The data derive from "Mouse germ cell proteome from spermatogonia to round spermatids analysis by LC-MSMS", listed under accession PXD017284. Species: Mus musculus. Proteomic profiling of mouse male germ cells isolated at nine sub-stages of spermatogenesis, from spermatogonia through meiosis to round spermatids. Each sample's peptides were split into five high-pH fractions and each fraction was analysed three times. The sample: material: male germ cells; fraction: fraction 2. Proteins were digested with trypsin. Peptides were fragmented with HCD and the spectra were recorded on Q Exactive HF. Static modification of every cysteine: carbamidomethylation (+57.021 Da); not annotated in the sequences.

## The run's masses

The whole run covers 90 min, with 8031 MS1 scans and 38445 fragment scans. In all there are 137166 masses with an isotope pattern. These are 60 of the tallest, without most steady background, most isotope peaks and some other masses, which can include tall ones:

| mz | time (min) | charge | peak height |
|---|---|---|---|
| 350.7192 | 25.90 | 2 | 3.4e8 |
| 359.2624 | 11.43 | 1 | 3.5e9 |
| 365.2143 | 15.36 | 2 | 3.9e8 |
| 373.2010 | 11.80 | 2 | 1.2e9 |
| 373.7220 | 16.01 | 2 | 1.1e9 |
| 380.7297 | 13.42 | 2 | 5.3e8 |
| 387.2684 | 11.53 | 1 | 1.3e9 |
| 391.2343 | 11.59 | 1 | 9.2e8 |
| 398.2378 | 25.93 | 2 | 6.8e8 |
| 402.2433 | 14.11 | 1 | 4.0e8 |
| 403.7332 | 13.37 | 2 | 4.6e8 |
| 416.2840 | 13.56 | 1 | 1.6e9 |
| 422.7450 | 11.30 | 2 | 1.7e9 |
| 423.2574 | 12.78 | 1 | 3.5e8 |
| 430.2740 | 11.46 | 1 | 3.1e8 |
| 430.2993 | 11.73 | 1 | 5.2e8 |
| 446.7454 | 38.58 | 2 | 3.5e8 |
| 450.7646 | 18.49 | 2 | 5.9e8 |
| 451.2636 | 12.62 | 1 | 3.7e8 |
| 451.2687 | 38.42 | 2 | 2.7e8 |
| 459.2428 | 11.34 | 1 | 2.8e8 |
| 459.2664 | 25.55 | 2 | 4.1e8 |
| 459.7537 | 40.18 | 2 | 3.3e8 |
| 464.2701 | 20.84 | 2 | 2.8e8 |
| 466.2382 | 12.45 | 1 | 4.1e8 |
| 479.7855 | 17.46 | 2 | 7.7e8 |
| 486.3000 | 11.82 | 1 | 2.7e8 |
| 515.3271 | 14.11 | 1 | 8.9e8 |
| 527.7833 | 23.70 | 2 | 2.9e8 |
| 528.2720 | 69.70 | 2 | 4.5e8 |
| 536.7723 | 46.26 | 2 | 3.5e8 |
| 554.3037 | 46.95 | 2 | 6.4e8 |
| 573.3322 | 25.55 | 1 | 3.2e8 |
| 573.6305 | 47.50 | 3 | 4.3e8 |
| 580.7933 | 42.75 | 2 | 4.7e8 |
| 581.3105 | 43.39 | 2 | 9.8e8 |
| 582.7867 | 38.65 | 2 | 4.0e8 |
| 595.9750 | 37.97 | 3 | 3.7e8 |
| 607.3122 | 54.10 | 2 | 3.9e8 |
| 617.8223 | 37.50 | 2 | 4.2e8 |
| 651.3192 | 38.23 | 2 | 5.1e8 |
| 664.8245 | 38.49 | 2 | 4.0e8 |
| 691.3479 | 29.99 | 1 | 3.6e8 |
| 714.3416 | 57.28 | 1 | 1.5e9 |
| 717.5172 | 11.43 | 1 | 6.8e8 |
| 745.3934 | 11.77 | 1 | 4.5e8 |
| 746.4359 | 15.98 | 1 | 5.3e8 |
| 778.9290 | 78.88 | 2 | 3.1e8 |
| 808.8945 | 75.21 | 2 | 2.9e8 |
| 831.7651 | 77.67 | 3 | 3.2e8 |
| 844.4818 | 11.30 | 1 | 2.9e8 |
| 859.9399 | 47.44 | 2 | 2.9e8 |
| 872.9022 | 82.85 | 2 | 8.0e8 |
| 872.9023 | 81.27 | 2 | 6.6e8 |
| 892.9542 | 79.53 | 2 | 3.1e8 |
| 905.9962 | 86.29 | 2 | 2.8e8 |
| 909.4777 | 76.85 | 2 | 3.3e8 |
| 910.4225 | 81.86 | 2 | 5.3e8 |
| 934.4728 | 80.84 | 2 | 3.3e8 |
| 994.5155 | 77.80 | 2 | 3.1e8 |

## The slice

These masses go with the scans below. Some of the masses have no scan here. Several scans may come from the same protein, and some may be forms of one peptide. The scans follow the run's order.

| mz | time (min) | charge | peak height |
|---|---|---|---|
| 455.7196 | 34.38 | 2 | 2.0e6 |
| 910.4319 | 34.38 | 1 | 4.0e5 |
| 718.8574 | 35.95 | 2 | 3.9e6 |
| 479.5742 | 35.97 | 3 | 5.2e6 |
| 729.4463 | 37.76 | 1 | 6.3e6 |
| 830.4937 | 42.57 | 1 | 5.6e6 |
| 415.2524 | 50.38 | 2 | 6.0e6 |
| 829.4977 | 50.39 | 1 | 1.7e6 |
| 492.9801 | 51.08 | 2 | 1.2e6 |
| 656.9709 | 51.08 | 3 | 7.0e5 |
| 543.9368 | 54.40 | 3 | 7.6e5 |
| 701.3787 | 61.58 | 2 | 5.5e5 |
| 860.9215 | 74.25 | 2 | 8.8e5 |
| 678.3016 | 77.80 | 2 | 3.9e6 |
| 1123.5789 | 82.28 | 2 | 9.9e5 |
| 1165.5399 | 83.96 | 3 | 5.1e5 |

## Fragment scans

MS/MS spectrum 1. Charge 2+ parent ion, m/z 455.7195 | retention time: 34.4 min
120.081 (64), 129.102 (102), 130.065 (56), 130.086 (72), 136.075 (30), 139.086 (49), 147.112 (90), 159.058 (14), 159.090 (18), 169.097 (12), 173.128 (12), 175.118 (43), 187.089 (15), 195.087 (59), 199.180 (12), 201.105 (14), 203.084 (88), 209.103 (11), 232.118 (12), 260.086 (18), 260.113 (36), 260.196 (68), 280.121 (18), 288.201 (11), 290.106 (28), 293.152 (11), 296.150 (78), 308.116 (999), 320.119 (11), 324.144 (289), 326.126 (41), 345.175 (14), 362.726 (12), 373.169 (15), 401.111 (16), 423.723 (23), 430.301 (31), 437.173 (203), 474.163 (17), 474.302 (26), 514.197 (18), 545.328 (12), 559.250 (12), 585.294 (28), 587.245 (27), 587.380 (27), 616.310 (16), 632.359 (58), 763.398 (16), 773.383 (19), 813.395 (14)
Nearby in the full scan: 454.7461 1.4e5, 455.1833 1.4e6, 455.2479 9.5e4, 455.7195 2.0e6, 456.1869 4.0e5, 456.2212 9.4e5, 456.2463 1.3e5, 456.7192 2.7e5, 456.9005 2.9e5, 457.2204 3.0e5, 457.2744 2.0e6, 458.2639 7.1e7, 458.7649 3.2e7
Explained peaks: 147.112 is y1, 260.196 is y2, 430.301 is y4, 545.328 is y5, 632.359 is y6, 763.398 is y7, 129.102 is y1-H2O, 130.086 is y1-NH3, 474.163 is b5-CH4SO, 587.245 is b6-CH4SO, 423.723 is precursor-CH4SO++
What it could be:
1) M[+15.9949]MSN[+0.9840]GILK (probable, 85%)
Protein: Adenosylhomocysteinase (Ahcy, P50247)

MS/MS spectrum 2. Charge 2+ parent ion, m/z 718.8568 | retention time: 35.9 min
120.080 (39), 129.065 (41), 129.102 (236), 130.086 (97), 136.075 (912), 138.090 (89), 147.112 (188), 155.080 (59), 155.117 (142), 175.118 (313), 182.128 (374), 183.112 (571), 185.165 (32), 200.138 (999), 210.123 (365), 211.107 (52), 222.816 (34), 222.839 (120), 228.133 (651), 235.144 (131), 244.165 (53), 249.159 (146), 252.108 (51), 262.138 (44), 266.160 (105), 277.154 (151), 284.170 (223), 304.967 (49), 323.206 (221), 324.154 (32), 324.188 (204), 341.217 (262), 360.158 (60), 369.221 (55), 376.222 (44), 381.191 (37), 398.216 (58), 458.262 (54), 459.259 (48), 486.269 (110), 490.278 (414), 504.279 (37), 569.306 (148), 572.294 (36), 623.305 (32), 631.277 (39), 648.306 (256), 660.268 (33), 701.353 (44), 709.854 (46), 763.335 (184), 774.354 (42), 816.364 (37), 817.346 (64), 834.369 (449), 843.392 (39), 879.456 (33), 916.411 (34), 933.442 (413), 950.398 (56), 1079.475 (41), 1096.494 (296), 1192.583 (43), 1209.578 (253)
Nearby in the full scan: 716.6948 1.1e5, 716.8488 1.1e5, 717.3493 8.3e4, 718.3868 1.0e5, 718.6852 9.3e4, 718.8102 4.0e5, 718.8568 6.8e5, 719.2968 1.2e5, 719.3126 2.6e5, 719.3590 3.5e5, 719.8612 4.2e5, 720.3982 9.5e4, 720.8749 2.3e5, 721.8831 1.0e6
Explained peaks: 147.112 is y1, 284.170 is y2, 398.216 is y3, 648.306 is y5, 763.335 is y6, 834.369 is y7, 933.442 is y8, 1096.494 is y9, 1209.578 is y10, 228.133 is b2, 341.217 is b3, 504.279 is b4, 129.102 is y1-H2O, 130.086 is y1-NH3, 266.160 is y2-H2O, 381.191 is y3-NH3, 631.277 is y5-NH3, 816.364 is y7-H2O, 817.346 is y7-NH3, 916.411 is y8-NH3, 1079.475 is y9-NH3, 210.123 is b2-H2O, 211.107 is b2-NH3, 323.206 is b3-H2O, 324.188 is b3-NH3, 486.269 is b4-H2O, 200.138 is a2, 709.854 is precursor-H2O++, 249.159 is int. LY-CO, 252.108 is int. NH, 277.154 is int. LY, 376.222 is int. VLY, 136.075 is imm(Y)
What it could be:
1) QVLYVADSYNHK (confident, 99%)
Protein: NHL repeat-containing protein 2 (Nhlrc2, Q8BZW8)

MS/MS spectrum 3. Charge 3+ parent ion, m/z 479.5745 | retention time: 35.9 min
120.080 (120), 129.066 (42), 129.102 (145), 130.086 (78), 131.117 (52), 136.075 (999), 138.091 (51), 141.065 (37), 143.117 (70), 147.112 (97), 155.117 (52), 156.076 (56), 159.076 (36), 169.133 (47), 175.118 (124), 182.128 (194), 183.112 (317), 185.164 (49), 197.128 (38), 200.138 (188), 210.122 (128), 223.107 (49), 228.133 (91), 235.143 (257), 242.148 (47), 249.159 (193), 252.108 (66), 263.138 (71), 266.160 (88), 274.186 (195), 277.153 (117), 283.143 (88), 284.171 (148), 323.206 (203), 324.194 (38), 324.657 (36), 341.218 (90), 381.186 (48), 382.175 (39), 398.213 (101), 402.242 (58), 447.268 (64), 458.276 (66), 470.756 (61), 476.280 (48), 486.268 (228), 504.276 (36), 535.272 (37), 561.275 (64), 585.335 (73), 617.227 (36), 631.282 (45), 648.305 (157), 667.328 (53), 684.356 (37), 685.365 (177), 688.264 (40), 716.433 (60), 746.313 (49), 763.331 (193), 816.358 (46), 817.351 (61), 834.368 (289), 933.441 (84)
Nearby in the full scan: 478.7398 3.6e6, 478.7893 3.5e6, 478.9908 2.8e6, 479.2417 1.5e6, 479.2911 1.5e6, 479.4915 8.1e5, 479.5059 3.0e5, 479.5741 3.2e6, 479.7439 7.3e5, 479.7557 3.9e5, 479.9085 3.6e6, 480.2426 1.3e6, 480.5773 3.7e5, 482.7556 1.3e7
The same neutral mass as scan 2, in a different charge state and at about the same time. Shared peaks include that scan's b4, y1, y2, y3, y5, y6, y7 and y8.
Explained peaks: 147.112 is y1, 284.171 is y2, 398.213 is y3, 561.275 is y4, 648.305 is y5, 324.657 is y5++, 763.331 is y6, 382.175 is y6++, 834.368 is y7, 933.441 is y8, 228.133 is b2, 341.218 is b3, 504.276 is b4, 129.102 is y1-H2O, 130.086 is y1-NH3, 266.160 is y2-H2O, 381.186 is y3-NH3, 631.282 is y5-NH3, 746.313 is y6-NH3, 816.358 is y7-H2O, 817.351 is y7-NH3, 210.122 is b2-H2O, 323.206 is b3-H2O, 324.194 is b3-NH3, 486.268 is b4-H2O, 585.335 is b5-H2O, 200.138 is a2, 235.143 is int. YV-CO, 249.159 is int. LY-CO, 252.108 is int. NH, 263.138 is int. YV, 277.153 is int. LY, 136.075 is imm(Y)
What it could be:
1) QVLYVADSYNHK (confident, 99%)
Protein: NHL repeat-containing protein 2 (Nhlrc2, Q8BZW8)

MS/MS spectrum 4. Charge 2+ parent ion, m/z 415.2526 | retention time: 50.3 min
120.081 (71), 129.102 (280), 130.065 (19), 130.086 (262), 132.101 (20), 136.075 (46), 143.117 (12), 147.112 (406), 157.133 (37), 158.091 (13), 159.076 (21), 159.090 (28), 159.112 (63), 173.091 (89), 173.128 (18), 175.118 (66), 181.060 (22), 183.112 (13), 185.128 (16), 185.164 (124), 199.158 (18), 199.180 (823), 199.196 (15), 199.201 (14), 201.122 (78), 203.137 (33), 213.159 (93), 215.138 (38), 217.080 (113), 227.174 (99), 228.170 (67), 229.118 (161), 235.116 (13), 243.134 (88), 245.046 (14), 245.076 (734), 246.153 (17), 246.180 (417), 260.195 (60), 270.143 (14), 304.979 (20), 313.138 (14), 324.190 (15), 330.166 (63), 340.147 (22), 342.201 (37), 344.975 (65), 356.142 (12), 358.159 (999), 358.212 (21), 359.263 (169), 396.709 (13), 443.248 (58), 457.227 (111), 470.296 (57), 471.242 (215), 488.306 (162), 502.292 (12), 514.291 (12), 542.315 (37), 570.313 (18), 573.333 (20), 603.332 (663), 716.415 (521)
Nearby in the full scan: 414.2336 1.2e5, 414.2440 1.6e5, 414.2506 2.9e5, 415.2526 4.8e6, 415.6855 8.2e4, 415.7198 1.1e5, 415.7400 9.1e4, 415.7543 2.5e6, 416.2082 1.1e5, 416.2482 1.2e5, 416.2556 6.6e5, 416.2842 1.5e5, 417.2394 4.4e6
Explained peaks: 147.112 is y1, 246.180 is y2, 359.263 is y3, 488.306 is y4, 603.332 is y5, 716.415 is y6, 227.174 is b2, 342.201 is b3, 471.242 is b4, 129.102 is y1-H2O, 130.086 is y1-NH3, 228.170 is y2-H2O, 470.296 is y4-H2O, 324.190 is b3-H2O, 199.180 is a2, 443.248 is a4, 185.164 is int. LV-CO, 201.122 is int. LD-CO, 213.159 is int. LV, 215.138 is int. EL-CO, 217.080 is int. DE-CO, 229.118 is int. LD, 243.134 is int. EL, 245.076 is int. DE, 340.147 is int. LDE-H2O, 358.159 is int. LDE, 457.227 is int. DELV
What it could be:
1) LLDELVK (confident, 98%)
Protein: E3 ubiquitin-protein ligase RAD18 (Rad18, Q9QXK2)

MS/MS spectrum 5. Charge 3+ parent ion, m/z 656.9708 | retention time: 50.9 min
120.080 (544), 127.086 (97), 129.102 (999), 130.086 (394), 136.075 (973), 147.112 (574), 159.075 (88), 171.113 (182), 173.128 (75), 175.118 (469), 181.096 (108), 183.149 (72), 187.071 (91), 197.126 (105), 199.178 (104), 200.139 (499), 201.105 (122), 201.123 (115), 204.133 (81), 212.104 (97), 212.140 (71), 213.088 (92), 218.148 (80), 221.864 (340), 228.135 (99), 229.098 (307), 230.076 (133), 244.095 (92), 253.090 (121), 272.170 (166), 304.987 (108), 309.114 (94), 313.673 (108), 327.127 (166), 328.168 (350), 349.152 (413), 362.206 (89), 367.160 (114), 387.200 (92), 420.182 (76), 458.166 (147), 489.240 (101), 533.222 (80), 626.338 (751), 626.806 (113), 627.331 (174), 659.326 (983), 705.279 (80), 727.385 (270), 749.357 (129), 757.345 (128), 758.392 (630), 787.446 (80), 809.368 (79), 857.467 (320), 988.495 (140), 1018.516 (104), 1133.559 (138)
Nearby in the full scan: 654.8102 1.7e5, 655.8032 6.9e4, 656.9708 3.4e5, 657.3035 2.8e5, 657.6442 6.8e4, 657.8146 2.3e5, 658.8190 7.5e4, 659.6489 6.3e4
Explained peaks: 175.118 is y1, 272.170 is y2, 626.338 is y5, 313.673 is y5++, 727.385 is y6, 1018.516 is y9, 187.071 is b2, 367.160 is b4-H2O, 159.075 is a2
What it could be:
1) EGPTAGWHN[+0.9840]GPHTPWAPR (likely, 65%)
Protein: Protein scribble homolog (Scrib, Q80U72), if the peptide is right

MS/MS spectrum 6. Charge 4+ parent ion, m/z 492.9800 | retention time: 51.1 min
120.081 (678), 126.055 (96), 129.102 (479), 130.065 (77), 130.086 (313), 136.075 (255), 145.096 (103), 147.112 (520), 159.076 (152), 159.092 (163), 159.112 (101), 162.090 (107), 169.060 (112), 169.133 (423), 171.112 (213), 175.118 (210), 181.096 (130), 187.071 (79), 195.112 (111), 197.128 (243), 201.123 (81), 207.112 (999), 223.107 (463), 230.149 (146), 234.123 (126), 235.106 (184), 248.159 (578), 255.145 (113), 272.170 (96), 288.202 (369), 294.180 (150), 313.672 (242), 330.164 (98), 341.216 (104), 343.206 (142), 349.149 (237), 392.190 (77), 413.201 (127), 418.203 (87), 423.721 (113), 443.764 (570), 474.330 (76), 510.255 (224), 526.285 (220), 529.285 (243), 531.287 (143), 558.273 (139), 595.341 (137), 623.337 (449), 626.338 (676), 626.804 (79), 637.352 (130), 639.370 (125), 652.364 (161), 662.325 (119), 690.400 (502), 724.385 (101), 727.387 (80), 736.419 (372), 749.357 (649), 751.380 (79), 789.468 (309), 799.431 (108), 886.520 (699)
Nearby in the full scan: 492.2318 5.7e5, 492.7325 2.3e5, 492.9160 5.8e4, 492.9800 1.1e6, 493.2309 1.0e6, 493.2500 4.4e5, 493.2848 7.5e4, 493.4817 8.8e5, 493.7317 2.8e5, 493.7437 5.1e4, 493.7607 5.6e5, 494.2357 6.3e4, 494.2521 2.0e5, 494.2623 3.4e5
Explained peaks: 175.118 is y1, 272.170 is y2, 343.206 is y3, 529.285 is y4, 626.338 is y5, 313.672 is y5++, 727.387 is y6, 187.071 is b2, 255.145 is y2-NH3, 423.721 is y7-H2O++, 558.273 is y10-H2O++, 626.804 is y11-H2O++, 169.060 is b2-H2O, 159.076 is a2, 159.092 is imm(W)
What it could be:
1) EGPTAGWHN[+0.9840]GPHTPWAPR (probable, 90%)
Protein: Protein scribble homolog (Scrib, Q80U72)

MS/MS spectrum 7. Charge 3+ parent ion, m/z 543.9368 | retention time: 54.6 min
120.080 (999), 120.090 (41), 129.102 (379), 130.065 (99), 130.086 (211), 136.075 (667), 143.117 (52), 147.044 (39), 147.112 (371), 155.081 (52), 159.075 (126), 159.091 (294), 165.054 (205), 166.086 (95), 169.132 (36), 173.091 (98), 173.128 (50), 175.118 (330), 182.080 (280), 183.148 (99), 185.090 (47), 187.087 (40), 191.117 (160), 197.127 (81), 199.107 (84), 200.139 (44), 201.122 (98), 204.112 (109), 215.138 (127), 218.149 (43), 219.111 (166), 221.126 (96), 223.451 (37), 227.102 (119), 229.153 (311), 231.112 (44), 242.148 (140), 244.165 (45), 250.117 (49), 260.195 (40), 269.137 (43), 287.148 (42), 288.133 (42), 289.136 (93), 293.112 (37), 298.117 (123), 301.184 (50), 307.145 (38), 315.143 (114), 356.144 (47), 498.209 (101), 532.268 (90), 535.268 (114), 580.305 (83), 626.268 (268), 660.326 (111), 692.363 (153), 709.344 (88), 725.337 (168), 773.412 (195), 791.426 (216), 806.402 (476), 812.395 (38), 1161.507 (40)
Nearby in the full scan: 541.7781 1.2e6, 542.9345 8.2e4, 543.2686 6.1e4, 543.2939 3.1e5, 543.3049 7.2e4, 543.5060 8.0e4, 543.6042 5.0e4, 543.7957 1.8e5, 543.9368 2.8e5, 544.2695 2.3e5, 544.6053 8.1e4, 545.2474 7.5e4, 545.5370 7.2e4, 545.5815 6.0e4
Explained peaks: 175.118 is y1, 580.305 is y4, 709.344 is y5, 806.402 is y6, 498.209 is b4, 626.268 is b5, 725.337 is b6, 356.144 is int. PEE, 136.075 is imm(Y)
What it could be:
1) HCSLQVVPEEIYR (confident, 99%)
Protein: Protein scribble homolog (Scrib, Q80U72)

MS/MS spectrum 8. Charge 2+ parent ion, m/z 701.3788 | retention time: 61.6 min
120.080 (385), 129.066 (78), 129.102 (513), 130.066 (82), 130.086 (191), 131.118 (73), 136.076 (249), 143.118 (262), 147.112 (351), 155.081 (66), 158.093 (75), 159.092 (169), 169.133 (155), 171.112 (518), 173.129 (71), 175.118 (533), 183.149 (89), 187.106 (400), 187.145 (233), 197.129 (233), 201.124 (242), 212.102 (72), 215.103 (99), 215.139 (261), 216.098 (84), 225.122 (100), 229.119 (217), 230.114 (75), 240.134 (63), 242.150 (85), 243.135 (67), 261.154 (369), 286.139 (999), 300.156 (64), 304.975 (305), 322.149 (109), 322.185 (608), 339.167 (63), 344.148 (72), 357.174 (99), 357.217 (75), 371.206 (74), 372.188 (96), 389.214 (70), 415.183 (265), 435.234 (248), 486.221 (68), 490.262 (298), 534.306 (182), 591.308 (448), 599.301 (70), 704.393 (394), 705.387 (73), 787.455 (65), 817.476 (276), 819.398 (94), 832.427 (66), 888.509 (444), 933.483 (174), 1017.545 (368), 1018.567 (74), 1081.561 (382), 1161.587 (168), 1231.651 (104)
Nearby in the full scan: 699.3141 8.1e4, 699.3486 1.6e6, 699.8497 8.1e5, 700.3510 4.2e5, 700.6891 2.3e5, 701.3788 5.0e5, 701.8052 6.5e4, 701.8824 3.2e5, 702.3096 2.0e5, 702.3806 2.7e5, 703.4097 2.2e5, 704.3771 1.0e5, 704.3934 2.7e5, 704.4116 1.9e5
Explained peaks: 147.112 is y1, 261.154 is y2, 389.214 is y3, 490.262 is y4, 591.308 is y5, 704.393 is y6, 817.476 is y7, 888.509 is y8, 1017.545 is y9, 1231.651 is y11, 171.112 is b2, 286.139 is b3, 129.102 is y1-H2O, 130.086 is y1-NH3, 372.188 is y3-NH3, 143.118 is a2, 300.156 is int. VEA, 415.183 is int. ADVE
What it could be:
1) VADVEALLTTQNK (confident, 99%)
Protein: Bifunctional heparan sulfate N-deacetylase/N-sulfotransferase 2 (Ndst2, P52850)
Probably co-isolated: LQDLTDVQIMAR (2+, m/z 701.87): 175.118 is y1, 242.150 is b2, 357.174 is b3, 832.427 is y7, 933.483 is y8, 1161.587 is y10

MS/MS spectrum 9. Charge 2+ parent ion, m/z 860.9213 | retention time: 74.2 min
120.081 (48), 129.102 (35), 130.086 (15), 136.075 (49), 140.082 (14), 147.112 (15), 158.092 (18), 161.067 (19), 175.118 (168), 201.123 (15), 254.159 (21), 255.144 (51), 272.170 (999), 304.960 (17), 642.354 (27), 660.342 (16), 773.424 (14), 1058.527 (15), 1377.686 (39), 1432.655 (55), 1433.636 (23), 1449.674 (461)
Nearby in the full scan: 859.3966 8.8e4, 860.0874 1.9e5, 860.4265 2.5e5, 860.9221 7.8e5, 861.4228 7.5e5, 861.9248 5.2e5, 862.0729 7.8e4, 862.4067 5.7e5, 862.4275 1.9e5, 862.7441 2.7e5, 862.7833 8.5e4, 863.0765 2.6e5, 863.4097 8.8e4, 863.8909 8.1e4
Explained peaks: 175.118 is y1, 272.170 is y2, 1058.527 is b10, 1449.674 is b13, 158.092 is y1-NH3, 254.159 is y2-H2O, 255.144 is y2-NH3, 1432.655 is b13-NH3, 120.081 is imm(F)
What it could be:
1) RGGPPFAFVEFEDPR (possible, 60%)
Protein: Serine/arginine-rich splicing factor 1 (Srsf1, Q6PDM2), if the peptide is right

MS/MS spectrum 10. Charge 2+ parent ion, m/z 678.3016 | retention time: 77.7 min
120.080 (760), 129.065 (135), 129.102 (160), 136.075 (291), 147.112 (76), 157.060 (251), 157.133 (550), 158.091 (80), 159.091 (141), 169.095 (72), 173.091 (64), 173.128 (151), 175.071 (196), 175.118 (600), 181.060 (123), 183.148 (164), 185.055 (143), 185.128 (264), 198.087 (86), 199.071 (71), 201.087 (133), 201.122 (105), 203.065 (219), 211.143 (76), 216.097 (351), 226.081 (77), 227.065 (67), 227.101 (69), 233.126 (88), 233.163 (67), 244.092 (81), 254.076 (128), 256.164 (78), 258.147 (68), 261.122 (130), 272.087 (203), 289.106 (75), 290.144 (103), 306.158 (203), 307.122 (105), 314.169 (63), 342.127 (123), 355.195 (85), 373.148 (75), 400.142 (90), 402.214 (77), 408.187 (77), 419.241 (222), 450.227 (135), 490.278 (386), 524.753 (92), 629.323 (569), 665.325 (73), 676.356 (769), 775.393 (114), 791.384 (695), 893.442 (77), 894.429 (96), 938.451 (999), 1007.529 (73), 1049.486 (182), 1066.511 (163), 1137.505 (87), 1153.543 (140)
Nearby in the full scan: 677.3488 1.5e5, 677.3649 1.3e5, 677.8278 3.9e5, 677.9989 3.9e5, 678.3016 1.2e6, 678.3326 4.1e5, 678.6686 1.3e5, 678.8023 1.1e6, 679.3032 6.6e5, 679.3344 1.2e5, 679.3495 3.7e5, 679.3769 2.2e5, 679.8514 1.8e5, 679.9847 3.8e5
Explained peaks: 175.118 is y1, 306.158 is y2, 419.241 is y3, 490.278 is y4, 676.356 is y5, 791.384 is y6, 938.451 is y7, 1066.511 is y8, 1153.543 is y9, 203.065 is b2, 158.091 is y1-NH3, 402.214 is y3-NH3, 1049.486 is y8-NH3, 524.753 is y8-H2O++, 185.055 is b2-H2O, 272.087 is b3-H2O, 400.142 is b4-H2O, 175.071 is a2, 157.133 is int. AL-CO, 185.128 is int. AL, 198.087 is int. SQ-H2O, 216.097 is int. SQ, 373.148 is int. DWA, 120.080 is imm(F), 159.091 is imm(W)
What it could be:
1) N[+0.9840]SSQFDWALMR (confident, 98%)
Protein: Leucine-rich PPR motif-containing protein, mitochondrial (Lrpprc, Q6PB66)

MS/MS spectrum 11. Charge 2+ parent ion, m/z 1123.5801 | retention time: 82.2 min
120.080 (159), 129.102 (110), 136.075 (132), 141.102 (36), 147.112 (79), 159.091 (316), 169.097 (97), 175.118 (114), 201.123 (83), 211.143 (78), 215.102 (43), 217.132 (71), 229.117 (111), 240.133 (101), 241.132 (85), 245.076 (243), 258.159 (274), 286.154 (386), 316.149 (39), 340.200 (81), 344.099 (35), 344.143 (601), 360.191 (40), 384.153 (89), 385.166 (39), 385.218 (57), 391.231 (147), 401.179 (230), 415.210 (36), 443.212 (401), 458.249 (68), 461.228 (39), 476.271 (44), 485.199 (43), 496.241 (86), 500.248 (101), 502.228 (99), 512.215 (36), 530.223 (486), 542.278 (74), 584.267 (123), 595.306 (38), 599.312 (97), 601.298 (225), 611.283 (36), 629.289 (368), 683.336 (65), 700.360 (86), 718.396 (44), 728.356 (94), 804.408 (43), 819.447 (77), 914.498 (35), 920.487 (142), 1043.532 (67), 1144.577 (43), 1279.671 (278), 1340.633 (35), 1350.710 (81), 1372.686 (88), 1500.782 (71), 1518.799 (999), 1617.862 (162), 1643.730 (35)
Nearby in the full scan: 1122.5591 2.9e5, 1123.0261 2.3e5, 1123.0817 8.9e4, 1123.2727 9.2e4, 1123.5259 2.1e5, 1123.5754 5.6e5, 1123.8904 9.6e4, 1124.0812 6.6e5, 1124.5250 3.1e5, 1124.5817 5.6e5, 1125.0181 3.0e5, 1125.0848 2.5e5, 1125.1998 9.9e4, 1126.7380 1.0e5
Explained peaks: 147.112 is y1, 476.271 is y4, 718.396 is y6, 819.447 is y7, 920.487 is y8, 1279.671 is y11, 1350.710 is y12, 1518.799 is y14, 1617.862 is y15, 286.154 is b2, 401.179 is b3, 530.223 is b4, 629.289 is b5, 728.356 is b6, 129.102 is y1-H2O, 1500.782 is y14-H2O, 914.498 is y17-H2O++, 512.215 is b4-H2O, 611.283 is b5-H2O, 258.159 is a2, 502.228 is a4, 601.298 is a5, 700.360 is a6, 141.102 is int. PA-CO, 169.097 is int. PA, 201.123 is int. VT, 215.102 is int. VD, 229.117 is int. EV, 240.133 is int. PAA, 245.076 is int. DE, 344.143 is int. VDE, 360.191 is int. PYV, 443.212 is int. VDEV, 500.248 is int. PAAPY, 599.312 is int. PAAPYV, 136.075 is imm(Y), 159.091 is imm(W)
What it could be:
1) WVDEVVPAAPYVTTLETLDK (confident, 99%)
Protein: Ethanolamine-phosphate cytidylyltransferase (Pcyt2, Q922E4)

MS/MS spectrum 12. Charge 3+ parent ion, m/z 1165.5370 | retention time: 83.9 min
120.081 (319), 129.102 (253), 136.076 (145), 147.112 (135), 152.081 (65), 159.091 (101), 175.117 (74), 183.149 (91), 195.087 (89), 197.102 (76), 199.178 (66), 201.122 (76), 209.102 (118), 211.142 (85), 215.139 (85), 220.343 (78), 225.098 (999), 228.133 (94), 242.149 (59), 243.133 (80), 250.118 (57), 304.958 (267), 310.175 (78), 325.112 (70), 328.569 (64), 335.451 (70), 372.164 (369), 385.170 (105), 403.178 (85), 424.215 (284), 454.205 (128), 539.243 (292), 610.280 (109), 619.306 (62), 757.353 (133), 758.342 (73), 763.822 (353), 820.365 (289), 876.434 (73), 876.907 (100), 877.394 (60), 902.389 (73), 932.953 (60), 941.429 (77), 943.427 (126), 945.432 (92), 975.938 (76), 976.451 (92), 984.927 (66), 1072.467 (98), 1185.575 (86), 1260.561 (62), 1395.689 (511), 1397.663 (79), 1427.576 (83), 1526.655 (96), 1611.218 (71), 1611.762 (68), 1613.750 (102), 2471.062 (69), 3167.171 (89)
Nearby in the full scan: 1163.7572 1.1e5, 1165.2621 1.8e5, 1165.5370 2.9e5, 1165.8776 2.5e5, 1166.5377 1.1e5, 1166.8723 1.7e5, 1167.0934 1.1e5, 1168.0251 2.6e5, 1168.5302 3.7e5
Explained peaks: 147.112 is y1, 310.175 is y2, 424.215 is y3, 539.243 is y4, 610.280 is y5, 757.353 is y6, 943.427 is y7, 1072.467 is y8, 1395.689 is y11, 1613.750 is y13, 225.098 is b2, 372.164 is b3, 1526.655 is b13, 763.822 is b13++, 820.365 is b14++, 876.907 is b15++, 941.429 is b16++, 129.102 is y1-H2O, 975.938 is b17-H2O++, 197.102 is a2, 183.149 is int. PL-CO, 211.142 is int. PL, 215.139 is int. EL-CO, 243.133 is int. EL, 120.081 is imm(F), 136.076 is imm(Y), 159.091 is imm(W)
What it could be:
1) SHFTDKETGQEHELIESMPLLEWFAN[+0.9840]NYK (probable, 95%)
Protein: Eukaryotic peptide chain release factor subunit 1 (Etf1, Q8BWY3)

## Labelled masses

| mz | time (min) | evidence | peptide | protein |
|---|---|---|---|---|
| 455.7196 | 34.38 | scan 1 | M[+15.9949]MSN[+0.9840]GILK | Ahcy |
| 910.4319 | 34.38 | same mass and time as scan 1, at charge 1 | M[+15.9949]MSN[+0.9840]GILK | Ahcy |
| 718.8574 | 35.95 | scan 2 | QVLYVADSYNHK | Nhlrc2 |
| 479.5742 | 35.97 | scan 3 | QVLYVADSYNHK | Nhlrc2 |
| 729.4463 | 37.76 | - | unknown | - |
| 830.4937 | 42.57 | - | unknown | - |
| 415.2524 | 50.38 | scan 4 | LLDELVK | Rad18 |
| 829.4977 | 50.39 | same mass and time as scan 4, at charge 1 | LLDELVK | Rad18 |
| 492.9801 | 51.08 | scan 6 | EGPTAGWHN[+0.9840]GPHTPWAPR | Scrib |
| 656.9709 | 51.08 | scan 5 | EGPTAGWHN[+0.9840]GPHTPWAPR (uncertain) | Scrib, if the peptide is right |
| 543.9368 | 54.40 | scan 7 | HCSLQVVPEEIYR | Scrib |
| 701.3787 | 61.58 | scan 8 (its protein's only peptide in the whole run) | VADVEALLTTQNK | Ndst2 (rests on one peptide) |
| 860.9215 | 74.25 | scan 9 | RGGPPFAFVEFEDPR (uncertain) | Srsf1, if the peptide is right |
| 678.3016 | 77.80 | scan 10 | N[+0.9840]SSQFDWALMR | Lrpprc |
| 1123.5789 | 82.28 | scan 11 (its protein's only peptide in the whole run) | WVDEVVPAAPYVTTLETLDK | Pcyt2 (rests on one peptide) |
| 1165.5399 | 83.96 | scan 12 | SHFTDKETGQEHELIESMPLLEWFAN[+0.9840]NYK | Etf1 |

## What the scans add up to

- Scans 6 and 7: 2 peptides of Protein scribble homolog (Scrib, Q80U72). These scans cover residues 21-33 and 636-653 of its 1665 residues. Scan 5 may belong here too.